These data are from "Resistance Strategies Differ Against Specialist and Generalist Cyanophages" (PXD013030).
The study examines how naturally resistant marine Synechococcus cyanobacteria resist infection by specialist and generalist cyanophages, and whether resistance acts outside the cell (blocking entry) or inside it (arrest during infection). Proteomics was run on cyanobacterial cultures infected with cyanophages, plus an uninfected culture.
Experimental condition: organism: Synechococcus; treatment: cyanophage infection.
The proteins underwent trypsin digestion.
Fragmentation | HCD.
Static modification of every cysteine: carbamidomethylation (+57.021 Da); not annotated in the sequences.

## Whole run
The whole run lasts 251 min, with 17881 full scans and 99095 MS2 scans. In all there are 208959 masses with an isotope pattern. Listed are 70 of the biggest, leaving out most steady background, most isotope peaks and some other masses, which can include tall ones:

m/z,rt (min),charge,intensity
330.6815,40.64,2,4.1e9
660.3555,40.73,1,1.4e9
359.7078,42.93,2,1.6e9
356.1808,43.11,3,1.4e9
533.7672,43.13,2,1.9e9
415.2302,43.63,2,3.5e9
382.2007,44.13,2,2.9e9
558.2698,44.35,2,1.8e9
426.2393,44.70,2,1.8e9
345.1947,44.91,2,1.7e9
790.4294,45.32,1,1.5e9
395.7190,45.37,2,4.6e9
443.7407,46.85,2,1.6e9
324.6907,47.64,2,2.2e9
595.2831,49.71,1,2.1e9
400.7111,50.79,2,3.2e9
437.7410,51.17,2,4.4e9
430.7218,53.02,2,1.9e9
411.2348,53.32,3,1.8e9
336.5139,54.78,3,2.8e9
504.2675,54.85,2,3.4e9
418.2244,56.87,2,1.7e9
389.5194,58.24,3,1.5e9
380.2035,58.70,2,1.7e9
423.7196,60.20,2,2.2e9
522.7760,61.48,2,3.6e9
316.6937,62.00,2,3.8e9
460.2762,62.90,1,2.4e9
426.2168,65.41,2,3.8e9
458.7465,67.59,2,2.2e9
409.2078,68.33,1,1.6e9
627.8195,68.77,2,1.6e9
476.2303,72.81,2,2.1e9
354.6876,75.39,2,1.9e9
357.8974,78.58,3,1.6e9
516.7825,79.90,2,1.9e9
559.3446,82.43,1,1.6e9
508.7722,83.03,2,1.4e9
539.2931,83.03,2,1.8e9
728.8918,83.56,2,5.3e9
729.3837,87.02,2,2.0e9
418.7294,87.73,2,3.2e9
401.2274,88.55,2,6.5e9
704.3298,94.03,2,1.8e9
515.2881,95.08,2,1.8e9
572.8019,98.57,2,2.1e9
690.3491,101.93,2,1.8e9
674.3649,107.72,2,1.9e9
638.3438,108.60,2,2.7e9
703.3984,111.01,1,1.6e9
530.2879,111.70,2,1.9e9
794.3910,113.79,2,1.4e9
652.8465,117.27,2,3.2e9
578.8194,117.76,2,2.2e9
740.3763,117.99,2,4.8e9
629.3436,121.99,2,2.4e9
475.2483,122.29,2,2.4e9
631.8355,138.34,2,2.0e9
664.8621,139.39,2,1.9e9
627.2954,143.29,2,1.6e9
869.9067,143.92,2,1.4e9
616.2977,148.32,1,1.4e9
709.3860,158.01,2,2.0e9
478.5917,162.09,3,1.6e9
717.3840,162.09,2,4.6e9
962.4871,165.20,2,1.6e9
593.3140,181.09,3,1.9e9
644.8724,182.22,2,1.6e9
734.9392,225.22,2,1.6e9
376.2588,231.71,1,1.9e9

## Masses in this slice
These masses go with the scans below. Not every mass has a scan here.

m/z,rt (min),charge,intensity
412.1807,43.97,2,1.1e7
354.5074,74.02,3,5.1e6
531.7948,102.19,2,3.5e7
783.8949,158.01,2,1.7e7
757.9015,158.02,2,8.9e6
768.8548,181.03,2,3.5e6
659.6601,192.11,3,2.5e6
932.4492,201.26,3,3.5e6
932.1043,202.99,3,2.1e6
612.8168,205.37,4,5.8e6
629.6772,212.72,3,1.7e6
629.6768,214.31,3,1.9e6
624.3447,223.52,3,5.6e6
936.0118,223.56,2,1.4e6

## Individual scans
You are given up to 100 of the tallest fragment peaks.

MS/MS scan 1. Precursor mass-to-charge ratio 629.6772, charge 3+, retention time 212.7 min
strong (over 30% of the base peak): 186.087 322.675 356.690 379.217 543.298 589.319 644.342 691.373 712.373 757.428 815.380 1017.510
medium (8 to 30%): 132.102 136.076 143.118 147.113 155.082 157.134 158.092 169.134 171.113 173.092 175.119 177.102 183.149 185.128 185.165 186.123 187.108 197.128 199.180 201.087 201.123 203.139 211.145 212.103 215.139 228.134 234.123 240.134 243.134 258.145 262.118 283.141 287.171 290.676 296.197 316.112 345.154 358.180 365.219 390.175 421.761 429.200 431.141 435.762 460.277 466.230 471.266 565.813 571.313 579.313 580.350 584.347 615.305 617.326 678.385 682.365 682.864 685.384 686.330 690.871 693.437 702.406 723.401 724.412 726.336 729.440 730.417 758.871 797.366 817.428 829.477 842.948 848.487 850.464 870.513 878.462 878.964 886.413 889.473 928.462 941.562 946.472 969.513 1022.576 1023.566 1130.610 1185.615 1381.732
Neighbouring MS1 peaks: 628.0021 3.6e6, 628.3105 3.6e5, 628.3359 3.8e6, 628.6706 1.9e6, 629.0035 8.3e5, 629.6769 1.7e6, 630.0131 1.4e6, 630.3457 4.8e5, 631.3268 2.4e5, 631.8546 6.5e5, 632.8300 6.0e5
Match: TGKPLM[Oxidation]IIAEDIEKEAL
P(correct): 90%
Also possible: TGKP[Oxidation]LMIIAEDIEKEAL (confidence 5%)
The doubt is over which residue is modified.
Peak identities, assuming the first:
mz,ion
757.428,b7
644.342,b6
322.675,b6^2+
1017.510,y9
379.217,b7^2+
589.319,y5
460.277,y4
132.102,y1
817.428,y7
946.472,y8
870.513,b8
878.964,b16^2+ 13C
471.266,int. PLM[Oxidation]I
702.406,y6
842.948,b15^2+
878.462,b16^2+
316.112,int. AED
571.313,y5-18
1185.615,b11
358.180,int. PLM[Oxidation]
203.139,y2
185.128,y2-18
435.762,b8^2+
287.171,b3
928.462,y8-18
429.200,int. IAED
584.347,int. PLM[Oxidation]II

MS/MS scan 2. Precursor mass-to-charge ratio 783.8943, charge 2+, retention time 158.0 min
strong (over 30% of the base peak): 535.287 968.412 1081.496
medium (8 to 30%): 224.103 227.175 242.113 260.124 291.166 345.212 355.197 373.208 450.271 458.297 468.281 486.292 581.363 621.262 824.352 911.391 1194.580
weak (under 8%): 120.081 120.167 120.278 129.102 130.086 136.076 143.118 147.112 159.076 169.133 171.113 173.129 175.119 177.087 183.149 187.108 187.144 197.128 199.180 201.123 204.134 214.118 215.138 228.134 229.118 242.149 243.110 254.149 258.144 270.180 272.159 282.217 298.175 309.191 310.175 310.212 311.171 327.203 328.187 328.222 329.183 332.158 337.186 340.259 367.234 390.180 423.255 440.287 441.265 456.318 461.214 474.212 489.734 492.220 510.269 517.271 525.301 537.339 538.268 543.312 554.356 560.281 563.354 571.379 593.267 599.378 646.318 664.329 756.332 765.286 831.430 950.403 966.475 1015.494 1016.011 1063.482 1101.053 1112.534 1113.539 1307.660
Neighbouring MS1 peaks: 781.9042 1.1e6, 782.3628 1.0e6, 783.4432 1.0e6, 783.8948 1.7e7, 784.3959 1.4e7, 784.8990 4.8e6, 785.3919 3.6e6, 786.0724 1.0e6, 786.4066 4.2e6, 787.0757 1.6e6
Match: GTTLLIGSCEPFSGK
P(correct): 99%
Also possible: -
Peak identities:
mz,ion
968.412,y9
1081.496,y10
535.287,y5
355.197,b4-18
1194.580,y11
242.113,b3-18
468.281,b5-18
486.292,b5
373.208,b4
911.391,y8
458.297,a5
260.124,b3
227.175,int. LL
581.363,b6-18
291.166,y3
345.212,a4
824.352,y7
215.138,int. TL
204.134,y2
199.180,int. LL-28
328.222,int. TLL
143.118,int. IG-28
950.403,y9-18
120.081,imm F
129.102,y1-18
310.212,int. TLL-18
171.113,int. IG
664.329,y6
187.144,int. TL-28
599.378,b6
147.112,y1
1063.482,y10-18
197.128,int. TL-18
340.259,int. LLI
517.271,y5-18
571.379,a6
646.318,y6-18
159.076,b2
130.086,y1-17
258.144,int. IGS
1307.660,y12
332.158,int. PFS
187.108,y2-17

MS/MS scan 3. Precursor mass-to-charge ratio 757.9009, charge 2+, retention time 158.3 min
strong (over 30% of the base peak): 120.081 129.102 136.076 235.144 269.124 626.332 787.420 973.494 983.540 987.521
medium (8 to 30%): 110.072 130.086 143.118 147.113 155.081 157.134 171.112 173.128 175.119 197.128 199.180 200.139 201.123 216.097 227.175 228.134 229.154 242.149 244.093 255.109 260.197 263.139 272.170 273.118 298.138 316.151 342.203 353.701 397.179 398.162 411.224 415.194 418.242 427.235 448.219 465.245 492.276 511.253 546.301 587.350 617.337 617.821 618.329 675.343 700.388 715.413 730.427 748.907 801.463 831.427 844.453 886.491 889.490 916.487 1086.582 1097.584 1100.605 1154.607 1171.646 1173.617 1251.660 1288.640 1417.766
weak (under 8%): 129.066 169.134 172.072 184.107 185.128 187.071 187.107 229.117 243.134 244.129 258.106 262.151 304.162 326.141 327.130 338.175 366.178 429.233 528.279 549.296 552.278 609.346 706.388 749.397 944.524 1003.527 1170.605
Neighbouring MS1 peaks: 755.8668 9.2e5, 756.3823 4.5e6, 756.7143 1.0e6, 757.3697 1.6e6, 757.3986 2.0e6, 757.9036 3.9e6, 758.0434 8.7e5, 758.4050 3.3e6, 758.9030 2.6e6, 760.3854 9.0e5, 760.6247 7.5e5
Match: GNTAAIADALAQGVSR
P(correct): 99%
Also possible: -
Peak identities:
mz,ion
987.521,y10
175.119,y1
1171.646,y12
1100.605,y11
916.487,y9
617.337,y6
801.463,y8
1154.607,y12-17
273.118,b3
415.194,b5
511.253,b6-17
730.427,y7
418.242,y4
397.179,b5-18
546.301,y5
255.109,b3-18
172.072,b2
327.130,b4-17
262.151,y2
244.129,int. TAA
528.279,b6

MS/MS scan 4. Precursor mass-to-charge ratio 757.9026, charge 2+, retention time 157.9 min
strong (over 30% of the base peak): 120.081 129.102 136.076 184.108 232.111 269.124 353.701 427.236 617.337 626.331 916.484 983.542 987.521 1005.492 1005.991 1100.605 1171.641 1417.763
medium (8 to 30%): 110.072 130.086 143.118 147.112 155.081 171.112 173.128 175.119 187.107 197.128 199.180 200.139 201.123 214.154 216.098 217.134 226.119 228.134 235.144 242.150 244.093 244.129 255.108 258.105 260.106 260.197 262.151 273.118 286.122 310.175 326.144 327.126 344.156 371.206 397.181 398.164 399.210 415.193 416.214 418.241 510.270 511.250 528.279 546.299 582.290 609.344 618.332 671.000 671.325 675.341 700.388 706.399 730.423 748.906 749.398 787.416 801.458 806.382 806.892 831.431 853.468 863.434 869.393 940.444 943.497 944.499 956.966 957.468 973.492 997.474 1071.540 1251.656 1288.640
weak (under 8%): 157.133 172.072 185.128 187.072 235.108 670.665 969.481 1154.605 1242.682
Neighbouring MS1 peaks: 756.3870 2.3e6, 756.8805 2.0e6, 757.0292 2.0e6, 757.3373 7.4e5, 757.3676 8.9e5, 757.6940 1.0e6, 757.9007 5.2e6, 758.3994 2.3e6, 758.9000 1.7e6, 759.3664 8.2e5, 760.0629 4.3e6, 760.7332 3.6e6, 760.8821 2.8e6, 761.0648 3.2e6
The same precursor as scan 3 and at about the same time. Recurring here: scan 3's y5, y6, y7, y8, y9, y10, y11 and y12.
Match: GNTAAIADALAQGVSR
P(correct): 98%
Also possible: -
Peak identities:
mz,ion
987.521,y10
1100.605,y11
916.484,y9
1171.641,y12
617.337,y6
801.458,y8
175.119,y1
415.193,b5
730.423,y7
255.108,b3-18
511.250,b6-17
326.144,b4-18
418.241,y4
398.164,b5-17
546.299,y5
397.181,b5-18
273.118,b3
262.151,y2
510.270,b6-18
528.279,b6
344.156,b4
582.290,b7-17
327.126,b4-17
226.119,int. TAA-18
244.129,int. TAA
1242.682,y13
172.072,b2
1154.605,y12-17

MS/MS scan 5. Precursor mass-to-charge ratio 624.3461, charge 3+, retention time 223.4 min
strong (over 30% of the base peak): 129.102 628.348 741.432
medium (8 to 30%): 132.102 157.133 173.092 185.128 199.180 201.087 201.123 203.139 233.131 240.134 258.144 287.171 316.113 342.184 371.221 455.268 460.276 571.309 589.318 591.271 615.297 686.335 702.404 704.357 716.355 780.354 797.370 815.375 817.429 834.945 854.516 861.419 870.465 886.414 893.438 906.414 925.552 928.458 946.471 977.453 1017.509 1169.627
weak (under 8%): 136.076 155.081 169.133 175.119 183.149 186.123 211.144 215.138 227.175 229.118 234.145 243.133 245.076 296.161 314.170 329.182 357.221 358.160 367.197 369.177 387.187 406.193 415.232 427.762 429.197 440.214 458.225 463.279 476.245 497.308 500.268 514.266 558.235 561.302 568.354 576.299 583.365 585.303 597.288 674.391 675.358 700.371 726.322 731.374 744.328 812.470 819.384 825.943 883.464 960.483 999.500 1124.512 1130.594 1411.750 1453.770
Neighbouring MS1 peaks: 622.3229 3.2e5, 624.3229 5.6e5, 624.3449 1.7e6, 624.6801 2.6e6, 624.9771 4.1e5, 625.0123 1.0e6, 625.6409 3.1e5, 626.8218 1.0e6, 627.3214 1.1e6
Against scan 1, the neutral mass is about 15.99 Da lighter. The peaks in common include scan 1's y1, y2, y4, y5, y6, y7, y8 and y9. Shifted by that mass, divided by the ion's charge: scan 1's b6 to 628.348, b7 to 741.432, b7^2+ to 371.221, b8 to 854.516, b8^2+ to 427.762.
Match: TGKPLMIIAEDIEKEAL
P(correct): 99%
Also possible: -
Peak identities:
mz,ion
741.432,b7
628.348,b6
132.102,y1
854.516,b8
589.318,y5
1017.509,y9
817.429,y7
240.134,int. EK-18
460.276,y4
946.471,y8
834.945,b15^2+
702.404,y6
455.268,int. PLMI
201.087,int. AE
928.458,y8-18
316.113,int. AED
371.221,b7^2+
203.139,y2
1169.627,b11
342.184,int. PLM
870.465,b16^2+
201.123,int. DI-28
287.171,b3
258.144,int. EK
925.552,b9
571.309,y5-18
185.128,y2-18
173.092,int. AE-28
199.180,int. II-28
429.197,int. IAED
211.144,int. PL
427.762,b8^2+
568.354,int. PLMII
999.500,y9-18
215.138,int. IE-28
243.133,int. IE
497.308,b5
186.123,int. GK
367.197,b4-17
329.182,int. KEA
500.268,int. IEKE
1411.750,b13
314.170,y3-18
227.175,int. II
229.118,int. DI
387.187,int. EKE
458.225,int. EKEA
463.279,b9^2+
1130.594,y10
183.149,int. PL-28
358.160,int. EDI
245.076,int. ED
369.177,int. EKE-18
825.943,b15-18^2+

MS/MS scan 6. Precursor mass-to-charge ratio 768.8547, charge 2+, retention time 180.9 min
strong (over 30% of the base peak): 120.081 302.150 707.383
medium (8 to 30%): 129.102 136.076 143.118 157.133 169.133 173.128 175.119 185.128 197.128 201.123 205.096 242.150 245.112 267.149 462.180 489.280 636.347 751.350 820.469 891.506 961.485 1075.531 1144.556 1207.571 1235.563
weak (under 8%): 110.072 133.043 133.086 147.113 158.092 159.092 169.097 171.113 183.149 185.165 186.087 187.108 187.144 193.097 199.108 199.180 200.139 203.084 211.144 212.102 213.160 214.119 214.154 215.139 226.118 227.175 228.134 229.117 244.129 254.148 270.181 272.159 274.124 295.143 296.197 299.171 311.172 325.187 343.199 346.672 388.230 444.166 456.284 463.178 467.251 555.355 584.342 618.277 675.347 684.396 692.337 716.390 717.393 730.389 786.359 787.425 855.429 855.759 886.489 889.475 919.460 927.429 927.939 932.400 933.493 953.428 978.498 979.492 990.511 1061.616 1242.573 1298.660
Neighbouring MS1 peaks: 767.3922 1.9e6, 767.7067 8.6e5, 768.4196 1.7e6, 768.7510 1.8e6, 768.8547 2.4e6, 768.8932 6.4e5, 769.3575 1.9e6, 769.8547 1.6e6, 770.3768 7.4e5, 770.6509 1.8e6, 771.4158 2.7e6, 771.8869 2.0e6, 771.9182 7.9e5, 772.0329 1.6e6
Match: FFADRNPLNCPW
P(correct): 99%
Also possible: -
Peak identities:
mz,ion
302.150,y2
120.081,imm F
1075.531,b9
1235.563,b10
462.180,y3
1207.571,a10
751.350,b6
267.149,a2
961.485,b8
205.096,y1
1242.573,y10
295.143,b2
133.043,imm C(cam)
786.359,y6
159.092,imm W
933.493,a8
444.166,y3-18
325.187,int. NPL

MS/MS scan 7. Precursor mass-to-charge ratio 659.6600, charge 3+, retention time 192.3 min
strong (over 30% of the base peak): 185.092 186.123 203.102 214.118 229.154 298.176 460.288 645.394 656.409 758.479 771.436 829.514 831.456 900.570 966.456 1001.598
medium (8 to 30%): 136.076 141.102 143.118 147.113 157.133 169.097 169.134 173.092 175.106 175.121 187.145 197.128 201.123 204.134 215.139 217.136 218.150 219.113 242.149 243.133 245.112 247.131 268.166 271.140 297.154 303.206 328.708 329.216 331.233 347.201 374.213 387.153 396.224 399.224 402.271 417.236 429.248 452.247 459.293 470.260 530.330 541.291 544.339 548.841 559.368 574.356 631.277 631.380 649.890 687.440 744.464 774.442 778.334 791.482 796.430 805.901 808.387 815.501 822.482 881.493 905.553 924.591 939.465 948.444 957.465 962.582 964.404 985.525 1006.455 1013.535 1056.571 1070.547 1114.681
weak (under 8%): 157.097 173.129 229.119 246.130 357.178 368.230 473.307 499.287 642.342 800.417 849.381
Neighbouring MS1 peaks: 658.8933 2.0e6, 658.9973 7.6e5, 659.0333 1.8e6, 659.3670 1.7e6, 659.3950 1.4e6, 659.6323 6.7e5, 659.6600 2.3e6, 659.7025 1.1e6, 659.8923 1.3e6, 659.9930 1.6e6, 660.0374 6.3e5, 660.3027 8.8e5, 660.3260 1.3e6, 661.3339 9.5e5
Match: MIQEEFADLEDPVLTAR
P(correct): 99%
Also possible: -
Peak identities:
mz,ion
656.409,y6
771.436,y7
460.288,y4
328.708,y6^2+
964.404,b8
778.334,b6
347.201,y3
631.277,b5
175.121,y1
217.136,a2
849.381,b7
Looks chimeric with: TTLTAAITNVLAK/2 at m/z 658.89, with y1 147.113, b2 203.102, y2 218.150, y3 331.233, b4 417.236, y6 645.394, y7 758.479, y8 829.514, y10 1001.598, y11 1114.681

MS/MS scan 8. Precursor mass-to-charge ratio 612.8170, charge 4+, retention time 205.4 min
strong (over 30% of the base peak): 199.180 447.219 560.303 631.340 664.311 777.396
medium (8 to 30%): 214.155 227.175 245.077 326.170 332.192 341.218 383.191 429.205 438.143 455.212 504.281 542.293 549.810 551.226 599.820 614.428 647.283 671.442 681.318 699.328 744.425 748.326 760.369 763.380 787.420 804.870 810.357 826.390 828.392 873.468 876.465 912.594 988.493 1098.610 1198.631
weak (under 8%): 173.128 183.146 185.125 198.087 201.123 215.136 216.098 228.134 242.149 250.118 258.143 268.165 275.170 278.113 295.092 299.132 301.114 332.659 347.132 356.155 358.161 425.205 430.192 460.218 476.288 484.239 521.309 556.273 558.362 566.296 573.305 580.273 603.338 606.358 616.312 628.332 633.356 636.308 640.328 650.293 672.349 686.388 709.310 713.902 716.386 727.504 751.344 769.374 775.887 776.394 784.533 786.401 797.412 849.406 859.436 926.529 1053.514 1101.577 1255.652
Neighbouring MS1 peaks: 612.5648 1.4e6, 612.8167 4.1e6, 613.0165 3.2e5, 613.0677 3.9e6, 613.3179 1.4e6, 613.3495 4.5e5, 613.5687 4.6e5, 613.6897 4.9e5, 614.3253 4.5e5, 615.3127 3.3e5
Match: LINYCLIVGGTGPLDEWGIAGAR at M+3
P(correct): 75%
Also possible: -
Peak identities:
mz,ion
199.180,a2
777.396,b6
664.311,b5
227.175,b2
341.218,b3
760.369,b6-17
647.283,b5-17
504.281,b4
859.436,y8
476.288,a4

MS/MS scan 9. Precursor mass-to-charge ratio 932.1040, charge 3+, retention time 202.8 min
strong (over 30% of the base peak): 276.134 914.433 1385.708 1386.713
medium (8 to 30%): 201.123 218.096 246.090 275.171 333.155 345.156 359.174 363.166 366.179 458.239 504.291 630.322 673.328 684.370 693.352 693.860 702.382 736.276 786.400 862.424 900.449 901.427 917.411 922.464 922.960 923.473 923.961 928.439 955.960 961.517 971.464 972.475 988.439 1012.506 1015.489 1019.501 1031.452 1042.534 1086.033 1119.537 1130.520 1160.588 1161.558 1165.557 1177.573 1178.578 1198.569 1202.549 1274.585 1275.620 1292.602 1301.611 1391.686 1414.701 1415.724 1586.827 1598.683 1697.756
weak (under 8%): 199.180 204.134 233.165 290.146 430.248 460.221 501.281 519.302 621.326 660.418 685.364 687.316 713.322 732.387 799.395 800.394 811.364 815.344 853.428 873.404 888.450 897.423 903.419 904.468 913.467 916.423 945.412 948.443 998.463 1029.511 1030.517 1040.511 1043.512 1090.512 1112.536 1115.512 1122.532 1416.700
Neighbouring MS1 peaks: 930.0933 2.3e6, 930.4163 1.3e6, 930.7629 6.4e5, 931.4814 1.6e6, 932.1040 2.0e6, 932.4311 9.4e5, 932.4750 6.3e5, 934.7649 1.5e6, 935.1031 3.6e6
Match: ALETSQGWDPM[Oxidation]AVVDGTDEDGPVFLK at M+1
P(correct): 85%
Also possible: ALETSQGWDP[Oxidation]MAVVDGTDEDGPVFLK at M+1 (confidence 5%)
The doubt is over which residue is modified.
Peak identities, assuming the first:
mz,ion
1391.686,y13
1292.602,y12
1178.578,y11 13C
1177.573,y11
988.439,b9
1274.585,y12-18
1019.501,y9
630.322,b6
204.134,y3^2+
873.404,b8
660.418,y6
903.419,y17^2+
904.468,y8

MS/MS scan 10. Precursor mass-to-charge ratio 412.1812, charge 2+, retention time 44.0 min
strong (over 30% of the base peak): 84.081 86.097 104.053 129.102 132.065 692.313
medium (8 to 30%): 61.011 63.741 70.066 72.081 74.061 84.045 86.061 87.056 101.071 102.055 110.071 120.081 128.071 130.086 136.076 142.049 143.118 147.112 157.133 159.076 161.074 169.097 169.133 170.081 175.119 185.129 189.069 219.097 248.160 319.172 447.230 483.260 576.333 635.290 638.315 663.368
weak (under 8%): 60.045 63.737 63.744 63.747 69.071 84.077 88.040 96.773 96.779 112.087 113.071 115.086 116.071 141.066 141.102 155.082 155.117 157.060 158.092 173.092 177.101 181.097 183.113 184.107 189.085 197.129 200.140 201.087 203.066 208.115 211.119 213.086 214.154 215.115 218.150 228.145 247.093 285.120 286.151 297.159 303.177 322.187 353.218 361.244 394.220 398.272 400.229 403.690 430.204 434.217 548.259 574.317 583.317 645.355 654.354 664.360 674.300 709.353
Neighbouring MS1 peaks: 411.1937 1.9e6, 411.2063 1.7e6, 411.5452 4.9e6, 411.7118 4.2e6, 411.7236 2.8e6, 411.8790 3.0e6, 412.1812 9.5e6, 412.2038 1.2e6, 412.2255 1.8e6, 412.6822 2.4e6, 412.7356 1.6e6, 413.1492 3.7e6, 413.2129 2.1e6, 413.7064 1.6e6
Match: MGSNMQR
P(correct): 95%
Also possible: -
Peak identities:
mz,ion
104.053,imm M
692.313,y6
175.119,y1
84.045,imm Q-17
101.071,imm Q
189.069,b2
635.290,y5
87.056,imm N
161.074,a2
60.045,imm S
674.300,y6-18
434.217,y3
158.092,y1-17
303.177,y2
548.259,y4
112.087,imm R-17
286.151,y2-17

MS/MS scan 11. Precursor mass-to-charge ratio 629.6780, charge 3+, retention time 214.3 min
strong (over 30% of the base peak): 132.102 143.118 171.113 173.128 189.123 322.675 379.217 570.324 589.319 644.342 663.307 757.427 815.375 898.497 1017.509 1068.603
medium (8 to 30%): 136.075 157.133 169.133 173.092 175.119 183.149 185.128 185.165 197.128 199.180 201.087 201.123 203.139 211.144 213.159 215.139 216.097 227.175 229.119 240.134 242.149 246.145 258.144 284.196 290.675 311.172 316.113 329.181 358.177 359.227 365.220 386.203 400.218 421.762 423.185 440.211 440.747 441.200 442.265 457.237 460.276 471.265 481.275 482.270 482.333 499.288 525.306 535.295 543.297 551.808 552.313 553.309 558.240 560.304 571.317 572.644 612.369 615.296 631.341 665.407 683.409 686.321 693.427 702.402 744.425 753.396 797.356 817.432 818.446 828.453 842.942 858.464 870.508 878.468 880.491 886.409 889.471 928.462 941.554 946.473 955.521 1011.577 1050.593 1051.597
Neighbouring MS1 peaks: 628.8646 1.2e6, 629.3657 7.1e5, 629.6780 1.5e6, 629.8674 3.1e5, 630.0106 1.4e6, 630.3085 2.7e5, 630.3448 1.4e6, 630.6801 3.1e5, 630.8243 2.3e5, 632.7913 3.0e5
The same precursor as scan 1, but 2 min later. Recurring here: scan 1's y1, y2, y4, y5, y6, y7, y8 and y9.
Match: TGKPLM[Oxidation]IIAEDIEKEAL
P(correct): 70%
Also possible: TGKP[Oxidation]LMIIAEDIEKEAL (confidence 25%)
The doubt is over which residue is modified.
Peak identities, assuming the first:
mz,ion
757.427,b7
644.342,b6
1017.509,y9
322.675,b6^2+
589.319,y5
379.217,b7^2+
132.102,y1
329.181,int. KEA
946.473,y8
817.432,y7
460.276,y4
870.508,b8
471.265,int. PLM[Oxidation]I
316.113,int. AED
842.942,b15^2+
442.265,y4-18
702.402,y6
928.462,y8-18
185.128,y2-18
693.427,b7-64
311.172,int. KEA-18
203.139,y2
878.468,b16^2+
941.554,b9
358.177,int. PLM[Oxidation]

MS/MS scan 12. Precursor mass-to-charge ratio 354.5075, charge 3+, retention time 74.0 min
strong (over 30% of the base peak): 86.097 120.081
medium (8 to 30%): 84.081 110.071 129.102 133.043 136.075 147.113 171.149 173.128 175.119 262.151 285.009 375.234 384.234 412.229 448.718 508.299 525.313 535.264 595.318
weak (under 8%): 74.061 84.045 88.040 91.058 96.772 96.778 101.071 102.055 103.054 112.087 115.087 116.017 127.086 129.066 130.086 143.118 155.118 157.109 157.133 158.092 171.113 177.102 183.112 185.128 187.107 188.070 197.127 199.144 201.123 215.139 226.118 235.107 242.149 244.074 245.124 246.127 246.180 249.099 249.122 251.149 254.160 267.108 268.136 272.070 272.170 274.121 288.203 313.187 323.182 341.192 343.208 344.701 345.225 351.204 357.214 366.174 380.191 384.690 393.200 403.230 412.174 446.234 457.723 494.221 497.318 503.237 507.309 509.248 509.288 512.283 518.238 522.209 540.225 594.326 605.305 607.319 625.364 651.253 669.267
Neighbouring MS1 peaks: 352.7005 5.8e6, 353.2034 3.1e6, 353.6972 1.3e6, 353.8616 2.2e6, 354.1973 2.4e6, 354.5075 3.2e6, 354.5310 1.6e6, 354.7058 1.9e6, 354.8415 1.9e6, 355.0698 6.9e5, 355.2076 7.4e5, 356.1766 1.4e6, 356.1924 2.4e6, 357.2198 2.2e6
Match: FECLHEVK
P(correct): 85%
Also possible: -
Peak identities:
mz,ion
86.097,imm L/I
120.081,imm F
129.102,y1-18
133.043,imm C(cam)
84.081,imm K-17
147.113,y1
448.718,y7-18^2+
110.071,imm H
84.045,imm E-18
130.086,y1-17
102.055,imm E
512.283,y4
249.122,a2
246.180,y2
357.214,y3-18
393.200,y6^2+
74.061,y1^2+
625.364,y5
384.690,y6-17^2+
540.225,int. ECLH
380.191,int. LHE
457.723,y7^2+
313.187,y5^2+
366.174,int. HEV

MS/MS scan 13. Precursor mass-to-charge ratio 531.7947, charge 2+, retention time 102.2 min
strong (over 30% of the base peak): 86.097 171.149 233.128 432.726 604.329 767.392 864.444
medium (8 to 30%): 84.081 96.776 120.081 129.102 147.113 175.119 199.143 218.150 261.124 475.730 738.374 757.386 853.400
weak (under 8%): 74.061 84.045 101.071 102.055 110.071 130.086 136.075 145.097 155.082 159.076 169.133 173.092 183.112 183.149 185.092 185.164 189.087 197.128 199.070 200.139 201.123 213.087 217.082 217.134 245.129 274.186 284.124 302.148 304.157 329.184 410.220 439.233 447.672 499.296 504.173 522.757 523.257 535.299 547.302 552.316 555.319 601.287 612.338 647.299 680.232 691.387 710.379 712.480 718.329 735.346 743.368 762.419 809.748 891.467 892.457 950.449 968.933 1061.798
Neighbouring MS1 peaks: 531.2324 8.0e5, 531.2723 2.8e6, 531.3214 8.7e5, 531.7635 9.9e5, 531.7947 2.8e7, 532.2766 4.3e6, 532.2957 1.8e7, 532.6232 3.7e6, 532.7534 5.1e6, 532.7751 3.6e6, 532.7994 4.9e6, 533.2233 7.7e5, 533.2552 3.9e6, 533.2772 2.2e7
Match: VVPYGSLEAK
P(correct): 99%
Also possible: -
Peak identities:
mz,ion
432.726,y8^2+
171.149,a2
864.444,y8
604.329,y6
767.392,y7
86.097,imm L/I
233.128,int. PY-28
218.150,y2
199.143,b2
129.102,y1-18
261.124,int. PY
147.113,y1
84.081,imm K-17
136.075,imm Y
647.299,int. PYGSLE
130.086,y1-17
197.128,int. VP
169.133,int. VP-28
201.123,y2-17
102.055,imm E
84.045,imm E-18
547.302,y5
200.139,y2-18
329.184,y3-18

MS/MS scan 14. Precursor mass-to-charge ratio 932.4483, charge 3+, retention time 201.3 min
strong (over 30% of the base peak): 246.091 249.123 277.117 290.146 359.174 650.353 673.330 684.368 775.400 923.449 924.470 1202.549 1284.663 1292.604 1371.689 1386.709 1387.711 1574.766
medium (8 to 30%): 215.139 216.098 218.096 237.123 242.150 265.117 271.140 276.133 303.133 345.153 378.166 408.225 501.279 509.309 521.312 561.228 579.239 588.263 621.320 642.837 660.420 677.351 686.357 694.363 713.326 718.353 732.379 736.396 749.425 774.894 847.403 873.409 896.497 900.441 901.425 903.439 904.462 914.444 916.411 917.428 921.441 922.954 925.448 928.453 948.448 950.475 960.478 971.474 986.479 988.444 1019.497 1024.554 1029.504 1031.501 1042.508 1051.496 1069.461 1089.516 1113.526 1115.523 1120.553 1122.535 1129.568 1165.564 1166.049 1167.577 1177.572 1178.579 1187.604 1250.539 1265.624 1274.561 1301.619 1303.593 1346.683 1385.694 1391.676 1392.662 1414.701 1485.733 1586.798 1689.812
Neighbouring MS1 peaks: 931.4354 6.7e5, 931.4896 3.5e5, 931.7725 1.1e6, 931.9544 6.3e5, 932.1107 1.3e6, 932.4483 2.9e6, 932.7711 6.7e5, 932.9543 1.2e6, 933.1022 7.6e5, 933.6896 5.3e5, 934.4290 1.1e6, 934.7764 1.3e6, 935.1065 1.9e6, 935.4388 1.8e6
Match: ALETSQGWDPM[Oxidation]AVVDGTDEDGPVFLK at M+2
P(correct): 75%
Also possible: -
Peak identities:
mz,ion
1292.604,y12
1019.497,y9
1391.676,y13
988.444,b9
1178.579,y11 13C
1177.572,y11
660.420,y6
1120.553,y10
873.409,b8
903.439,y17^2+
904.462,y8

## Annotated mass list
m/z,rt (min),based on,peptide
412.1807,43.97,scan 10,MGSNMQR
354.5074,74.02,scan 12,FECLHEVK
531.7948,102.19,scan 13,VVPYGSLEAK
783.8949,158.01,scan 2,GTTLLIGSCEPFSGK
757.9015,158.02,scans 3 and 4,GNTAAIADALAQGVSR
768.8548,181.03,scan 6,FFADRNPLNCPW
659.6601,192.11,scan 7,MIQEEFADLEDPVLTAR
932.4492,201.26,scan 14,ALETSQGWDPM[Oxidation]AVVDGTDEDGPVFLK at M+2 (uncertain)
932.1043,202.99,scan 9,ALETSQGWDPM[Oxidation]AVVDGTDEDGPVFLK at M+1 (site uncertain)
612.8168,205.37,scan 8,LINYCLIVGGTGPLDEWGIAGAR at M+3 (uncertain)
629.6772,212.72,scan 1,TGKPLM[Oxidation]IIAEDIEKEAL (site uncertain)
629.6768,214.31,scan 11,TGKPLM[Oxidation]IIAEDIEKEAL (site uncertain)
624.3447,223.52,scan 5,TGKPLMIIAEDIEKEAL
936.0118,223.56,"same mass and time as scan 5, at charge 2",TGKPLMIIAEDIEKEAL